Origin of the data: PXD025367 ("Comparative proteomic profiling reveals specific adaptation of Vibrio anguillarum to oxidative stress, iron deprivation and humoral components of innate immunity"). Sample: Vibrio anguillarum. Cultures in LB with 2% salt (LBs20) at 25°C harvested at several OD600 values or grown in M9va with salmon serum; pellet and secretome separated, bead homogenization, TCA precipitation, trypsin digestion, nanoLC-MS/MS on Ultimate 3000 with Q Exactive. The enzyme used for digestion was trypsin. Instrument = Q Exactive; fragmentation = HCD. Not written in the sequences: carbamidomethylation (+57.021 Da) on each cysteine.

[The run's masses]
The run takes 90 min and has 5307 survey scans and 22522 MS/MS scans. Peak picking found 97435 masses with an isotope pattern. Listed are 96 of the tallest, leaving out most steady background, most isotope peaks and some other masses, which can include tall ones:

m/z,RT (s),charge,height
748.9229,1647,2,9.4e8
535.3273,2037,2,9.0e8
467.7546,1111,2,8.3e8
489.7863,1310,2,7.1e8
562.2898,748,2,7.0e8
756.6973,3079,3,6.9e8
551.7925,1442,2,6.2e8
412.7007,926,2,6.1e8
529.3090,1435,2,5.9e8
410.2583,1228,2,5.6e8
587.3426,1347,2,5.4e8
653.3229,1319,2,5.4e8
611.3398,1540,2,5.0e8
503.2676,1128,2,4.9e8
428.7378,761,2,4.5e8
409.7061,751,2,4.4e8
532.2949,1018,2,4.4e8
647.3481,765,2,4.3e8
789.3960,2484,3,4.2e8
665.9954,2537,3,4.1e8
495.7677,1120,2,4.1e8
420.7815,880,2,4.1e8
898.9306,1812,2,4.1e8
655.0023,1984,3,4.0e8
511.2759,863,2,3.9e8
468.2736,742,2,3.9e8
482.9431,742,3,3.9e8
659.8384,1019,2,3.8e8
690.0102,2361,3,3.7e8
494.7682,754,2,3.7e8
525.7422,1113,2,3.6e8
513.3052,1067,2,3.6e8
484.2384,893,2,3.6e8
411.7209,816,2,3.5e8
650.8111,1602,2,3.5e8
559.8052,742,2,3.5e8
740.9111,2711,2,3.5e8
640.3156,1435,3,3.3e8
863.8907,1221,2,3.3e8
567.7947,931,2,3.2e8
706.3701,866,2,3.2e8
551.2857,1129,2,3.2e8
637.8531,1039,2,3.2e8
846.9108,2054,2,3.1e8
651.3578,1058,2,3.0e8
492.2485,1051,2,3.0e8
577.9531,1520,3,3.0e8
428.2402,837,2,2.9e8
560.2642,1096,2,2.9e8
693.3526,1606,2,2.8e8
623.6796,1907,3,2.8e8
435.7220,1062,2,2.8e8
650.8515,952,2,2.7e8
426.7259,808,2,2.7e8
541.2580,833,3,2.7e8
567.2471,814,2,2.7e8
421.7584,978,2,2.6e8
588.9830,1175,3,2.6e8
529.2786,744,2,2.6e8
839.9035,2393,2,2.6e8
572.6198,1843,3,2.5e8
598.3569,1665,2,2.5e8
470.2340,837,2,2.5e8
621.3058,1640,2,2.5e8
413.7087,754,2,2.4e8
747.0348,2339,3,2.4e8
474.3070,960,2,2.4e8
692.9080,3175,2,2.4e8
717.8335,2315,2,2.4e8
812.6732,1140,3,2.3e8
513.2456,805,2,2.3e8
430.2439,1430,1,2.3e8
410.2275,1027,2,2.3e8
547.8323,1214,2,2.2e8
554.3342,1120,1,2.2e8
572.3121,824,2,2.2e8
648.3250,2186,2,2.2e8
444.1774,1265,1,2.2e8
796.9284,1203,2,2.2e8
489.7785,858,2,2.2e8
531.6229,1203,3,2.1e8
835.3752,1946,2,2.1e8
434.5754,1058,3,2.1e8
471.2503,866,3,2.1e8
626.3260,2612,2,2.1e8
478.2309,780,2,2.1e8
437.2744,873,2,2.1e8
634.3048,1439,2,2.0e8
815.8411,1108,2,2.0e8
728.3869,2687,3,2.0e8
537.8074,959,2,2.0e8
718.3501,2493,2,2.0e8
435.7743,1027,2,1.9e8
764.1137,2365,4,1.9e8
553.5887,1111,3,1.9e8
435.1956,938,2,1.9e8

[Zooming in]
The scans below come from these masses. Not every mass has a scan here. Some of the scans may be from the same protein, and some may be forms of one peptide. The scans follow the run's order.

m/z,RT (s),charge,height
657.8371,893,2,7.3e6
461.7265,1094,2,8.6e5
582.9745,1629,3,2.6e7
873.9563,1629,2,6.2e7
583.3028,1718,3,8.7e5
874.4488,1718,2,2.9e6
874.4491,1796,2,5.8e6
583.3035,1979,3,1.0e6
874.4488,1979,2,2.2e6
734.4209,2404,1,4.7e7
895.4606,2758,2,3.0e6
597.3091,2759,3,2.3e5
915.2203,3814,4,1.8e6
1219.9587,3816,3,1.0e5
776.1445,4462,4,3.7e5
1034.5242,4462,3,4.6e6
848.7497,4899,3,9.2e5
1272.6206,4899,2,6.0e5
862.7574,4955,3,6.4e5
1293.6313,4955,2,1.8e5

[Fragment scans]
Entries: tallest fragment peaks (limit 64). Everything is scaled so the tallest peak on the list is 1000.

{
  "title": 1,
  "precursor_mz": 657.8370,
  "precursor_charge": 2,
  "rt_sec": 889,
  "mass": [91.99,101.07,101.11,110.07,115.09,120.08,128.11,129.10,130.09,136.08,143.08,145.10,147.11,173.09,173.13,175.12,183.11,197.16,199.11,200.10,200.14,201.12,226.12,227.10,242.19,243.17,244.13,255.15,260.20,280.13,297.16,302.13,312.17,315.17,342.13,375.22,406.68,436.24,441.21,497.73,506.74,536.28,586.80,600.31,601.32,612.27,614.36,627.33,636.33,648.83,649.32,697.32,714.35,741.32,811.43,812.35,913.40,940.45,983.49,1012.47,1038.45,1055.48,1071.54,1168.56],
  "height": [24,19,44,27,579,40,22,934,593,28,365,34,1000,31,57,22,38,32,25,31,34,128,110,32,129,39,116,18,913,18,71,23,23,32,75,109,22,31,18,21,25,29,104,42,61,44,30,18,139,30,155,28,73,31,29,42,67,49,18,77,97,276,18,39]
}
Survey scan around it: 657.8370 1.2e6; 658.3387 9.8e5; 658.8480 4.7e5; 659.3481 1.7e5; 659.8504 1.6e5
Fragment ions: 101.11: imm(K) | 115.09: a1 | 129.10: y1-H2O | 130.09: y1-NH3 | 143.08: b1 | 145.10: int TA-CO | 147.11: y1 | 173.09: int TA | 199.11: int PE-CO | 226.12: b2-H2O | 227.10: int PE | 242.19: y2-H2O | 243.17: y2-NH3 | 244.13: b2 | 260.20: y2 | 297.16: b3-H2O | 302.13: int TAE | 315.17: b3 | 342.13: int PED | 375.22: y3 | 436.24: y7²⁺ | 536.28: y9²⁺ | 586.80: y10²⁺ | 600.31: b5 | 601.32: y5 | 648.83: parent-H2O²⁺ | 649.32: parent-NH3²⁺ | 697.32: b6-NH3 | 714.35: b6 | 940.45: b8 | 983.49: y8-NH3 | 1038.45: b9-NH3 | 1055.48: b9 | 1071.54: y9 | 1168.56: b10
Match: [Carbamyl]-VTAERNPEDLK
Posterior probability: 0.90
From: Glyceraldehyde-3-phosphate dehydrogenase (gapA, G9BXQ4)

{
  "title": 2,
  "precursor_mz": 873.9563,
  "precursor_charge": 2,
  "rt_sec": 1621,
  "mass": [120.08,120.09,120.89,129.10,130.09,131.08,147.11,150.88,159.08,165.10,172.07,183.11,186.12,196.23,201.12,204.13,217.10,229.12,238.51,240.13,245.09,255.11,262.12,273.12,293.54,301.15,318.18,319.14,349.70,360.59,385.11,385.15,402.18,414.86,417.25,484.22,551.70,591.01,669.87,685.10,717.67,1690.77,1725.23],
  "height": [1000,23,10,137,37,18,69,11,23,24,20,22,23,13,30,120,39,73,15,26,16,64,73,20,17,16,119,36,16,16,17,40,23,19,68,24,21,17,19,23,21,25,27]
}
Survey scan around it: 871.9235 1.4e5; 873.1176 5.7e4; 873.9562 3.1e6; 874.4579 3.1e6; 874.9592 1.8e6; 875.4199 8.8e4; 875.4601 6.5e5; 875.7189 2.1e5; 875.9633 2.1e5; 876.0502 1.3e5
Fragment ions: 120.08: imm(F) | 129.10: y1-H2O | 130.09: y1-NH3 | 131.08: int GT-CO | 147.11: y1 | 159.08: int GT | 172.07: int NG | 183.11: int TV-H2O | 186.12: y2-H2O | 201.12: int TV | 204.13: y2 | 229.12: int VE | 245.09: b2-NH3 | 255.11: int NGT-H2O | 262.12: b2 | 273.12: int NGT | 301.15: y3-NH3 | 318.18: y3 | 319.14: b3 | 402.18: b4-H2O | 417.25: y4
Match: FNGTVEVEAGNLVVNGK
Posterior probability: 0.90
From: Glyceraldehyde-3-phosphate dehydrogenase (gapA, G9BXQ4)

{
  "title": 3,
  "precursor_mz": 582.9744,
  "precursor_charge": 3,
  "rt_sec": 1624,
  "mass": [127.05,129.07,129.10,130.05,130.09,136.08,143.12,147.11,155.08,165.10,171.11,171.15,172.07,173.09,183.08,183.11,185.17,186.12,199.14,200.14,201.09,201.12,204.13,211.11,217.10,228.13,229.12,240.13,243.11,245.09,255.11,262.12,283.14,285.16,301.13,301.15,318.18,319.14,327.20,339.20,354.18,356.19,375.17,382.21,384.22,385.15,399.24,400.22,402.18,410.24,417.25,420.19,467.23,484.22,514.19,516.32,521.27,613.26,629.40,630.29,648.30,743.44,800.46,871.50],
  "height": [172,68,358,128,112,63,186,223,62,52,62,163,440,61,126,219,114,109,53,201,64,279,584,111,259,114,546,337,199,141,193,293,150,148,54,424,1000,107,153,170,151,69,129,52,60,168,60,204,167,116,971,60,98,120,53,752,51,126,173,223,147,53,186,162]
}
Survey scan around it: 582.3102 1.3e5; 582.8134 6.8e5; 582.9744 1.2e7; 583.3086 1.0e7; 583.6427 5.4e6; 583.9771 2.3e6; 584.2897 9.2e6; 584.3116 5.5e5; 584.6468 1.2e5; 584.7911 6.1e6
Same neutral mass as scan 2, at another charge and at about the same time. Recurring here: that scan's b2, b3, y1, y2, y3 and y4.
Fragment ions: 129.07: int AG | 129.10: y1-H2O | 130.09: y1-NH3 | 147.11: y1 | 171.15: int VV-CO | 172.07: int NG | 173.09: int EA-CO | 183.08: int EA-H2O | 183.11: int TV-H2O | 186.12: y2-H2O | 199.14: int VV | 200.14: int NL-CO | 201.09: int EA | 201.12: int TV | 204.13: y2 | 211.11: int VE-H2O | 228.13: int NL | 229.12: int VE | 243.11: int AGN | 245.09: b2-NH3 | 262.12: b2 | 285.16: int GNL | 301.13: b3-H2O | 301.15: y3-NH3 | 318.18: y3 | 319.14: b3 | 327.20: int NLV | 356.19: int AGNL | 384.22: int GNLV | 399.24: y4-H2O | 400.22: y4-NH3 | 402.18: b4-H2O | 417.25: y4 | 420.19: b4 | 516.32: y5 | 629.40: y6 | 630.29: b6-H2O | 648.30: b6 | 743.44: y7 | 800.46: y8 | 871.50: y9
Match: FNGTVEVEAGNLVVNGK
Posterior probability: 0.99
From: Glyceraldehyde-3-phosphate dehydrogenase (gapA, G9BXQ4)

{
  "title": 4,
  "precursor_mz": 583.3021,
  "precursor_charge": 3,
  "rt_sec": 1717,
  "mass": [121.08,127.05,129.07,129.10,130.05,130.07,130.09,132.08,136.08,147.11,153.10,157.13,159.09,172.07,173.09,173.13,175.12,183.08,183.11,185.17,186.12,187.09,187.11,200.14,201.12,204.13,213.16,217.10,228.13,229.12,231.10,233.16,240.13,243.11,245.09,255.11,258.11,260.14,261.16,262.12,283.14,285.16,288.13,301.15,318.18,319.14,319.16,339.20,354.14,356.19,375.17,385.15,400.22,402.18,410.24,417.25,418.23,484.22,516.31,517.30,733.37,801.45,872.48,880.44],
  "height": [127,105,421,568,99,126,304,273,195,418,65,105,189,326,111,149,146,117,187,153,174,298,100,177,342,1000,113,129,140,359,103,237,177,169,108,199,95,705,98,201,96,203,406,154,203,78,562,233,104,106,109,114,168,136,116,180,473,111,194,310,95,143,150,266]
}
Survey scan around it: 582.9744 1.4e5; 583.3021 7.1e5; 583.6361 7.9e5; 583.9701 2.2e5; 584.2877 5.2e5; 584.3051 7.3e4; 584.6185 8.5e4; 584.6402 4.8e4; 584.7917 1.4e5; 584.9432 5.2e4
Relative to scan 3, the neutral mass is about 0.98 Da heavier. Shared peaks include scan 3's b2, b3, y1 and y2. Shifted by that mass: scan 3's y3 to 319.16, y4 to 418.23, y5 to 517.30, y8 to 801.45, y9 to 872.48.
Fragment ions: 129.10: y1-H2O | 130.09: y1-NH3 | 147.11: y1 | 186.12: y2-H2O | 187.11: y2-NH3 | 204.13: y2 | 243.11: int AGN | 245.09: b2-NH3 | 258.11: int EAG | 262.12: b2 | 285.16: int GNL | 301.15: y3-H2O | 319.14: b3 | 319.16: y3 | 356.19: int AGNL | 400.22: y4-H2O | 402.18: b4-H2O | 418.23: y4 | 517.30: y5 | 801.45: y8 | 872.48: y9
Match: FNGTVEVEAGNLVVN[Deamidated]GK
Posterior probability: 0.85
Close rivals: FNGTVEVEAGN[Deamidated]LVVNGK - 0.05
Positional isomers that this scan does not fully resolve.
From: Glyceraldehyde-3-phosphate dehydrogenase (gapA, G9BXQ4)

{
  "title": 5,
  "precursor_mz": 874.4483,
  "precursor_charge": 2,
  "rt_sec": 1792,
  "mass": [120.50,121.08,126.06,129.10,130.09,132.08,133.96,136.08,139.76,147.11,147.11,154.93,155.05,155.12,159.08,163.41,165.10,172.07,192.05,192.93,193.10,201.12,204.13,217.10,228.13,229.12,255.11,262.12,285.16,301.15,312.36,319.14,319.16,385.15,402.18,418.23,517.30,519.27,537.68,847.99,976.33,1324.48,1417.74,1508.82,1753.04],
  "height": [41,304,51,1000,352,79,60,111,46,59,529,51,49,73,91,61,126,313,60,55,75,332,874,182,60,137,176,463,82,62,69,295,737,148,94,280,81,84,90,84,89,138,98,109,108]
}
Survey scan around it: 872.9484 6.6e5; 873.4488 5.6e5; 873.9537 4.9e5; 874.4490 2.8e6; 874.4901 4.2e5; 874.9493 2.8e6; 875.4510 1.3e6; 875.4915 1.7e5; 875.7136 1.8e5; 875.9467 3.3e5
The same neutral mass as scan 4, at another charge. Shared peaks include scan 4's b2, b3, y1, y2, y3, y4 and y5.
Fragment ions: 129.10: y1-H2O | 130.09: y1-NH3 | 147.11: y1 | 159.08: int GT | 172.07: int NG | 201.12: int TV | 204.13: y2 | 228.13: int NL | 229.12: int VE | 262.12: b2 | 285.16: int GNL | 301.15: y3-H2O | 319.14: b3 | 319.16: y3 | 402.18: b4-H2O | 418.23: y4 | 517.30: y5
Match: FNGTVEVEAGNLVVN[Deamidated]GK
Posterior probability: 0.98
From: Glyceraldehyde-3-phosphate dehydrogenase (gapA, G9BXQ4)

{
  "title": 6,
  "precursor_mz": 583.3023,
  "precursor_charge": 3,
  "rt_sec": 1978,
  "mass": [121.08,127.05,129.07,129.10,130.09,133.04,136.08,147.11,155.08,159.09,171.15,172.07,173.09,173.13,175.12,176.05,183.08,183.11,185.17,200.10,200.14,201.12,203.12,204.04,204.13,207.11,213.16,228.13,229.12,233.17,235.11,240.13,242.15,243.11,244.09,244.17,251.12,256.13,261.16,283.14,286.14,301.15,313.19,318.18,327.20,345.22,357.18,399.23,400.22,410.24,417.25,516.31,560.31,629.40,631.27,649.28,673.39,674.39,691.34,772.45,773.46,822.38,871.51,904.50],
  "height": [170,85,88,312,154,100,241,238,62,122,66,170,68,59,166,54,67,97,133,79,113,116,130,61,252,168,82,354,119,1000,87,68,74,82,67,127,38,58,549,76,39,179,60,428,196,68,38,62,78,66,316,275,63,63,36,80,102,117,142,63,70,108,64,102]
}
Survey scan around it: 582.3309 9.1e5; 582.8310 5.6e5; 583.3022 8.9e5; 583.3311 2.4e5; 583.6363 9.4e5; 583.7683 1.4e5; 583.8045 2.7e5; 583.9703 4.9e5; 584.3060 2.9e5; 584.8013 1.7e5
Compared with scan 3, this peptide measures about 0.98 Da heavier. The peaks in common include that scan's y1, y2, y3, y4, y5, y6 and y9. Shifted by that mass: that scan's b6 to 649.28.
Fragment ions: 129.10: y1-H2O | 130.09: y1-NH3 | 147.11: y1 | 204.13: y2 | 235.11: a2 | 243.11: int AGN | 301.15: y3-NH3 | 313.19: int VVN | 318.18: y3 | 327.20: int NLV | 357.18: int VEAG | 399.23: y4-H2O | 400.22: y4-NH3 | 417.25: y4 | 516.31: y5 | 629.40: y6 | 631.27: b6-H2O | 649.28: b6 | 871.51: y9
Match: FN[Deamidated]GTVEVEAGNLVVNGK
Posterior probability: 0.95
From: Glyceraldehyde-3-phosphate dehydrogenase (gapA, G9BXQ4)

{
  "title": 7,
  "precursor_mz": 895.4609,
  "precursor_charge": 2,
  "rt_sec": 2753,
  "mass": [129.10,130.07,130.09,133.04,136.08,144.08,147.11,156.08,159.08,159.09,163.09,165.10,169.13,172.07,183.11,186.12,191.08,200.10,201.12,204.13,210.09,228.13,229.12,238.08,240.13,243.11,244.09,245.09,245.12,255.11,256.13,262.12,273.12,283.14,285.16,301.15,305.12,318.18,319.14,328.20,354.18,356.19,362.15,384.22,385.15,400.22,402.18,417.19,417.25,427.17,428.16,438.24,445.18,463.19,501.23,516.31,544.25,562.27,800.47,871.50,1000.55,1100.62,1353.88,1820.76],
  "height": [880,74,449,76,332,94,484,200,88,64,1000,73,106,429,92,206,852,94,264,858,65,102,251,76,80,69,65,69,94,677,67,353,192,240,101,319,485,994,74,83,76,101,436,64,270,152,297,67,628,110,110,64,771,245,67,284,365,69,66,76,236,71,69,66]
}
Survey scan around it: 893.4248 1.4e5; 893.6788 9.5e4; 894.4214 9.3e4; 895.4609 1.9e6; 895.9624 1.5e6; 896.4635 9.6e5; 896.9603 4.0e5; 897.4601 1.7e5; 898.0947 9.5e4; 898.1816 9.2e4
Against scan 3, the neutral mass is about 43.01 Da heavier. Shared peaks include that scan's y1, y2, y3, y4, y5, y8 and y9. Shifted by that mass: that scan's b2 to 305.12, b3 to 362.15, b4 to 463.19.
Fragment ions: 129.10: y1-H2O | 130.09: y1-NH3 | 144.08: int NG-CO | 147.11: y1 | 159.08: int GT | 163.09: a1 | 172.07: int NG | 183.11: int TV-H2O | 186.12: y2-H2O | 191.08: b1 | 201.12: int TV | 204.13: y2 | 228.13: int NL | 229.12: int VE | 243.11: int AGN | 255.11: int NGT-H2O | 273.12: int NGT | 285.16: int GNL | 301.15: y3-NH3 | 305.12: b2 | 318.18: y3 | 356.19: int AGNL | 362.15: b3 | 384.22: int GNLV | 400.22: y4-NH3 | 417.25: y4 | 445.18: b4-H2O | 463.19: b4 | 516.31: y5 | 544.25: b5-H2O | 562.27: b5 | 800.47: y8 | 871.50: y9 | 1000.55: y10
Match: [Carbamyl]-FNGTVEVEAGNLVVNGK
Posterior probability: 0.90
From: Glyceraldehyde-3-phosphate dehydrogenase (gapA, G9BXQ4)

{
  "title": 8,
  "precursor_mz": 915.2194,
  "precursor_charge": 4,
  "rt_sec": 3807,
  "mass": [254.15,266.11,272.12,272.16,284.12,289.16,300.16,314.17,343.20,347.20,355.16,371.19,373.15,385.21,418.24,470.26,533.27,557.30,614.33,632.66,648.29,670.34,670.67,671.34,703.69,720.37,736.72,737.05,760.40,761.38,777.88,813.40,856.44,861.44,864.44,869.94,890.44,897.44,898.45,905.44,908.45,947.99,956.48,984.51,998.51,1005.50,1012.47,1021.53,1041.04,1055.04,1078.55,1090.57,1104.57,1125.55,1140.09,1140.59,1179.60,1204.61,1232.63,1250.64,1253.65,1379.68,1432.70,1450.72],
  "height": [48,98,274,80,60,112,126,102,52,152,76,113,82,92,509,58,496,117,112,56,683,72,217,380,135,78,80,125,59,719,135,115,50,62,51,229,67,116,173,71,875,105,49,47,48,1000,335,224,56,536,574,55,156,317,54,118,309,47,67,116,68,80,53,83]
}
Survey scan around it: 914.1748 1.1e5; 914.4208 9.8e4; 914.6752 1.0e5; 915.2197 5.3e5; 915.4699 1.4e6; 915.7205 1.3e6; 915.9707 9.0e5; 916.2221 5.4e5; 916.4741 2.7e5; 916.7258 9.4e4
Fragment ions: 254.15: b3-H2O | 272.12: int GVD | 272.16: b3 | 300.16: int DAI | 314.17: int VDV | 343.20: int ATGL | 347.20: y3 | 371.19: int GVDV | 373.15: int WDA | 385.21: int IGVD | 418.24: y4 | 533.27: y5 | 557.30: b5 | 648.29: y6 | 670.67: b18³⁺ | 671.34: b6 | 703.69: b19³⁺ | 720.37: b12²⁺ | 736.72: b20³⁺ | 737.05: b20³⁺+i | 760.40: b21³⁺ | 761.38: y7 | 777.88: b13²⁺ | 813.40: b14²⁺ | 869.94: b15²⁺ | 890.44: y8-H2O | 897.44: b8 | 898.45: b16²⁺ | 908.45: y8 | 947.99: b17²⁺ | 1005.50: b18²⁺ | 1012.47: b9 | 1021.53: y9 | 1055.04: b19²⁺ | 1078.55: y10 | 1104.57: b20²⁺ | 1125.55: b10 | 1140.09: b21²⁺ | 1140.59: b21²⁺+i | 1179.60: y11 | 1204.61: b22²⁺ | 1232.63: y12-H2O | 1250.64: y12 | 1253.65: b11 | 1379.68: y13 | 1432.70: y14-H2O | 1450.72: y14
Match: VTAERNPEDLKWDAIGVDVVAEATGLFLDDATAR
Posterior probability: 0.99
From: Glyceraldehyde-3-phosphate dehydrogenase (gapA, G9BXQ4)

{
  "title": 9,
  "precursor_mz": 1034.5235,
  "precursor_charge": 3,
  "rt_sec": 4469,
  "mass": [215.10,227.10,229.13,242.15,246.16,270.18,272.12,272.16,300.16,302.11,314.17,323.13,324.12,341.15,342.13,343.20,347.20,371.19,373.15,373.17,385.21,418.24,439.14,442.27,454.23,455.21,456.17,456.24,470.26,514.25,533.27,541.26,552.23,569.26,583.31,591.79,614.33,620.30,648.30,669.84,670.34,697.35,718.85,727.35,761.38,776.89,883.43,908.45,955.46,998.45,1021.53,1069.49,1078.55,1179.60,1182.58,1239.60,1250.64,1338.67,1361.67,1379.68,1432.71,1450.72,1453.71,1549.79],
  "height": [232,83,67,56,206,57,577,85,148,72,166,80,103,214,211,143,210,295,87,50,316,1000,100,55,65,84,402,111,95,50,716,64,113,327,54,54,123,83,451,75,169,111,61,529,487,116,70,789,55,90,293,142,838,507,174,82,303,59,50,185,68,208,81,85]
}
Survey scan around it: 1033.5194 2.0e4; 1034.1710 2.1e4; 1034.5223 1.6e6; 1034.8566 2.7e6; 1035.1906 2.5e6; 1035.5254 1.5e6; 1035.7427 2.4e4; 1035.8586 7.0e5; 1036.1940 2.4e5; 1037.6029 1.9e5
Against scan 8, the neutral mass is about 556.30 Da lighter. Recurring here: scan 8's y7, y8, y9, y10, y11, y12, y13 and y14. Shifted by that mass, divided by the ion's charge: scan 8's b8 to 341.15 (b3 here), b9 to 456.17 (b4 here), b10 to 569.26 (b5 here), b11 to 697.35 (b6 here), b15²⁺ to 591.79 (b10²⁺ here).
Fragment ions: 215.10: int VD | 227.10: int PE | 229.13: y2-NH3 | 242.15: int AIG | 246.16: y2 | 270.18: int IGV | 272.12: int GVD | 272.16: int TGL | 300.16: int DAI | 302.11: int WD | 314.17: int VDV | 323.13: b3-H2O | 324.12: b3-NH3 | 341.15: b3 | 342.13: int PED | 343.20: int ATGL | 347.20: y3 | 371.19: int GVDV | 373.15: int WDA | 373.17: int AEAT | 385.21: int IGVD | 418.24: y4 | 439.14: b4-NH3 | 455.21: int PEDL | 456.17: b4 | 533.27: y5 | 541.26: a5 | 552.23: b5-NH3 | 569.26: b5 | 583.31: int PEDLK | 591.79: b10²⁺ | 620.30: b11²⁺ | 648.30: y6 | 669.84: b12²⁺ | 697.35: b6 | 718.85: b13-NH3²⁺ | 727.35: b13²⁺ | 761.38: y7 | 776.89: b14²⁺ | 883.43: b7 | 908.45: y8 | 998.45: b8 | 1021.53: y9 | 1069.49: b9 | 1078.55: y10 | 1179.60: y11 | 1182.58: b10 | 1239.60: b11 | 1250.64: y12 | 1338.67: b12 | 1361.67: y13-H2O | 1379.68: y13 | 1432.71: y14-H2O | 1450.72: y14 | 1549.79: y15
Match: NPEDLKWDAIGVDVVAEATGLFLDDATAR
Posterior probability: 0.99
From: Glyceraldehyde-3-phosphate dehydrogenase (gapA, G9BXQ4)

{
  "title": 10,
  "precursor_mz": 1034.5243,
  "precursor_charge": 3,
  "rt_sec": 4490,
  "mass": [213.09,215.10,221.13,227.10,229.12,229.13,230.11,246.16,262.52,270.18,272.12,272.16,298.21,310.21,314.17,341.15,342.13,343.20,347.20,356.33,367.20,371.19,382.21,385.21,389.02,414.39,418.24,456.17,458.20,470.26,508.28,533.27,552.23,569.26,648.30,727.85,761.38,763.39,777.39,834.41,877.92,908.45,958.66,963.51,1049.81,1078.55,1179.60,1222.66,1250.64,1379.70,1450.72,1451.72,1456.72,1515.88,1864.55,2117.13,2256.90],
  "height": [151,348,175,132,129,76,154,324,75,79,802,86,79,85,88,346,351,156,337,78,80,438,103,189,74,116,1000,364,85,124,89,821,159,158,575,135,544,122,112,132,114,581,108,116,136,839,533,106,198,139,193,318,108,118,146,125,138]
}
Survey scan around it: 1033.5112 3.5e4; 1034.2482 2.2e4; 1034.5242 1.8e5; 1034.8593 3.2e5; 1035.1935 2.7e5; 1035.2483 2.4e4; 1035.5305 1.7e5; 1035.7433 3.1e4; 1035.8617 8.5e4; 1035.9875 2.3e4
The same precursor as scan 9 and at about the same time. Recurring here: that scan's y5, y6, y7, y8, y10, y11, y12 and y14.
Fragment ions: 215.10: int VD | 227.10: int PE | 229.12: int DL | 229.13: y2-NH3 | 230.11: int ATG | 246.16: y2 | 270.18: int IGV | 272.12: int GVD | 272.16: int TGL | 314.17: int VDV | 341.15: b3 | 342.13: int PED | 343.20: int ATGL | 347.20: y3 | 371.19: int GVDV | 385.21: int IGVD | 418.24: y4 | 456.17: b4 | 533.27: y5 | 552.23: b5-NH3 | 569.26: b5 | 648.30: y6 | 761.38: y7 | 908.45: y8 | 1078.55: y10 | 1179.60: y11 | 1250.64: y12 | 1450.72: y14 | 1451.72: y14+i
Match: NPEDLKWDAIGVDVVAEATGLFLDDATAR
Posterior probability: 0.99
From: Glyceraldehyde-3-phosphate dehydrogenase (gapA, G9BXQ4)

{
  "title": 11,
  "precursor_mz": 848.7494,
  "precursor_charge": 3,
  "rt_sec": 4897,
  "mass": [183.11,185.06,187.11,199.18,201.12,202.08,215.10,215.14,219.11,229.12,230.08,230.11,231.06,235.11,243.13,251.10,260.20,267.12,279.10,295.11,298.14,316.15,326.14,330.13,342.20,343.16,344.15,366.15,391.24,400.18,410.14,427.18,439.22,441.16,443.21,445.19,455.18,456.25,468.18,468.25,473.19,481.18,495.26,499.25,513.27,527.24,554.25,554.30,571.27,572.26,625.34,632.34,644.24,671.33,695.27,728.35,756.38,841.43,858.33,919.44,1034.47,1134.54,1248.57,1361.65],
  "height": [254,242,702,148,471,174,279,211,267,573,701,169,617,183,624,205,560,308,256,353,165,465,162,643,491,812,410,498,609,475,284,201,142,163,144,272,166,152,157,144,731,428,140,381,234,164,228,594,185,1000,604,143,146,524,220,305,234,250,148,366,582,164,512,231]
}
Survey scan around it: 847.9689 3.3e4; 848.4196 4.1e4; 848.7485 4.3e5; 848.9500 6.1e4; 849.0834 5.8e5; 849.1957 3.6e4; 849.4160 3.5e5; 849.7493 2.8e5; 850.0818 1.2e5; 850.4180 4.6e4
Fragment ions: 187.11: int DV-CO | 201.12: int DI-CO | 202.08: int ND-CO | 215.10: int DV | 215.14: int IE-CO | 229.12: int DI | 230.08: int ND | 231.06: b2 | 235.11: int AY | 243.13: int IE | 251.10: int DY-CO | 260.20: y2 | 267.12: int YM-CO | 279.10: int DY | 295.11: int YM | 316.15: a3 | 326.14: b3-H2O | 330.13: int DVD | 342.20: int IEV | 343.16: int IND | 344.15: b3 | 366.15: int YMA | 391.24: y3 | 400.18: int GIND | 410.14: int DYM | 443.21: int IDVD | 445.19: a4 | 455.18: b4-H2O | 456.25: int INDL | 473.19: b4 | 481.18: int DYMA | 554.25: b5-H2O | 554.30: y4 | 572.26: b5 | 625.34: y5 | 671.33: b6 | 728.35: b7 | 756.38: y6 | 841.43: b8 | 919.44: y7 | 1034.47: y8 | 1248.57: y10 | 1361.65: y11
Match: N[Deamidated]DIEVVGINDLIDVDYMAYMLK
Posterior probability: 0.95
From: Glyceraldehyde-3-phosphate dehydrogenase (gapA, G9BXQ4)

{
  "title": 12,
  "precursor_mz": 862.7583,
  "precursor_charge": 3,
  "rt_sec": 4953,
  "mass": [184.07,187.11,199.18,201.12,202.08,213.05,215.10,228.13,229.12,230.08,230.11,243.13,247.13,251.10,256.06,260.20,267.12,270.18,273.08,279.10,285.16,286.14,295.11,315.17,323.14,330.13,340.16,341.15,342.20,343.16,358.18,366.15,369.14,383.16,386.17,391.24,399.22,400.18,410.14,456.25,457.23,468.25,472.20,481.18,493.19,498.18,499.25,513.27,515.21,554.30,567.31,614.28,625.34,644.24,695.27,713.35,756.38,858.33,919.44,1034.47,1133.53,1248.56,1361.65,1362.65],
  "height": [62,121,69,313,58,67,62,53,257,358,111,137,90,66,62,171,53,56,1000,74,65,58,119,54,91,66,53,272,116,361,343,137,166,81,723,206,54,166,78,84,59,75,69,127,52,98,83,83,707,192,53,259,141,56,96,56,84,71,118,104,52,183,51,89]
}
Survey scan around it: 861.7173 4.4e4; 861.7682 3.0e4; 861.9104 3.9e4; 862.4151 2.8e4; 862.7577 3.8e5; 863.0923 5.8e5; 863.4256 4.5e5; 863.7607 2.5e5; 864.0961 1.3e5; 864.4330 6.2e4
Against scan 11, the neutral mass is about 42.03 Da heavier. Recurring here: scan 11's y3, y4, y5, y6, y7, y8, y10 and y11. Shifted by that mass: that scan's b2 to 273.08, b3 to 386.17, b4 to 515.21, b5 to 614.28, b6 to 713.35.
Fragment ions: 187.11: int DV-CO | 201.12: int DI-CO | 202.08: int ND-CO | 215.10: int DV | 228.13: int IN | 229.12: int DI | 230.08: int ND | 243.13: int IE | 251.10: int DY-CO | 256.06: b2-NH3 | 260.20: y2 | 267.12: int YM-CO | 270.18: int VGI | 273.08: b2 | 279.10: int DY | 285.16: int GIN | 295.11: int YM | 330.13: int DVD | 342.20: int IEV | 343.16: int IND | 358.18: a3 | 366.15: int YMA | 369.14: b3-NH3 | 386.17: b3 | 391.24: y3 | 400.18: int GIND | 410.14: int DYM | 456.25: int INDL | 457.23: int DIEV | 481.18: int DYMA | 493.19: int DVDY | 498.18: b4-NH3 | 515.21: b4 | 554.30: y4 | 614.28: b5 | 625.34: y5 | 713.35: b6 | 756.38: y6 | 919.44: y7 | 1034.47: y8 | 1133.53: y9 | 1248.56: y10 | 1361.65: y11
Match: [Carbamyl]-NDIEVVGINDLIDVDYMAYMLK
Posterior probability: 0.85
Close rivals: none of these - 0.15
From: Glyceraldehyde-3-phosphate dehydrogenase (gapA, G9BXQ4)

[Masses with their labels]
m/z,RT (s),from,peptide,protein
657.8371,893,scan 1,[Carbamyl]-VTAERNPEDLK,gapA
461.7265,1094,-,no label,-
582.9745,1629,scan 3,FNGTVEVEAGNLVVNGK,gapA
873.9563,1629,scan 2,FNGTVEVEAGNLVVNGK,gapA
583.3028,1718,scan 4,FNGTVEVEAGNLVVN[Deamidated]GK (site uncertain),gapA
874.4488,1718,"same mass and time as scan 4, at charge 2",FNGTVEVEAGNLVVN[Deamidated]GK (site uncertain),gapA
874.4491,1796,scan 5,FNGTVEVEAGNLVVN[Deamidated]GK,gapA
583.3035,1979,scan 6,FN[Deamidated]GTVEVEAGNLVVNGK,gapA
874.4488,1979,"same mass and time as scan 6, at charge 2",FN[Deamidated]GTVEVEAGNLVVNGK,gapA
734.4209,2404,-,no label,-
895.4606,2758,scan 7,[Carbamyl]-FNGTVEVEAGNLVVNGK,gapA
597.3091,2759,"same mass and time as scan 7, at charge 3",[Carbamyl]-FNGTVEVEAGNLVVNGK,gapA
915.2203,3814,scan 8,VTAERNPEDLKWDAIGVDVVAEATGLFLDDATAR,gapA
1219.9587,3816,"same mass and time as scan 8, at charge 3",VTAERNPEDLKWDAIGVDVVAEATGLFLDDATAR,gapA
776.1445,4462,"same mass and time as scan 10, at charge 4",NPEDLKWDAIGVDVVAEATGLFLDDATAR,gapA
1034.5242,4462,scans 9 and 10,NPEDLKWDAIGVDVVAEATGLFLDDATAR,gapA
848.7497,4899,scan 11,N[Deamidated]DIEVVGINDLIDVDYMAYMLK,gapA
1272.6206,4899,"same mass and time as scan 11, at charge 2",N[Deamidated]DIEVVGINDLIDVDYMAYMLK,gapA
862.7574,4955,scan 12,[Carbamyl]-NDIEVVGINDLIDVDYMAYMLK,gapA
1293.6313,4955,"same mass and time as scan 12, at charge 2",[Carbamyl]-NDIEVVGINDLIDVDYMAYMLK,gapA

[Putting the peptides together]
- Scans 1, 2, 3, 4, 5, 6, 7, 8, 9, 10, 11 and 12: 5 peptides of Glyceraldehyde-3-phosphate dehydrogenase (gapA, G9BXQ4). These scans cover residues 25-46, 54-70 and 74-107 of its 331 residues.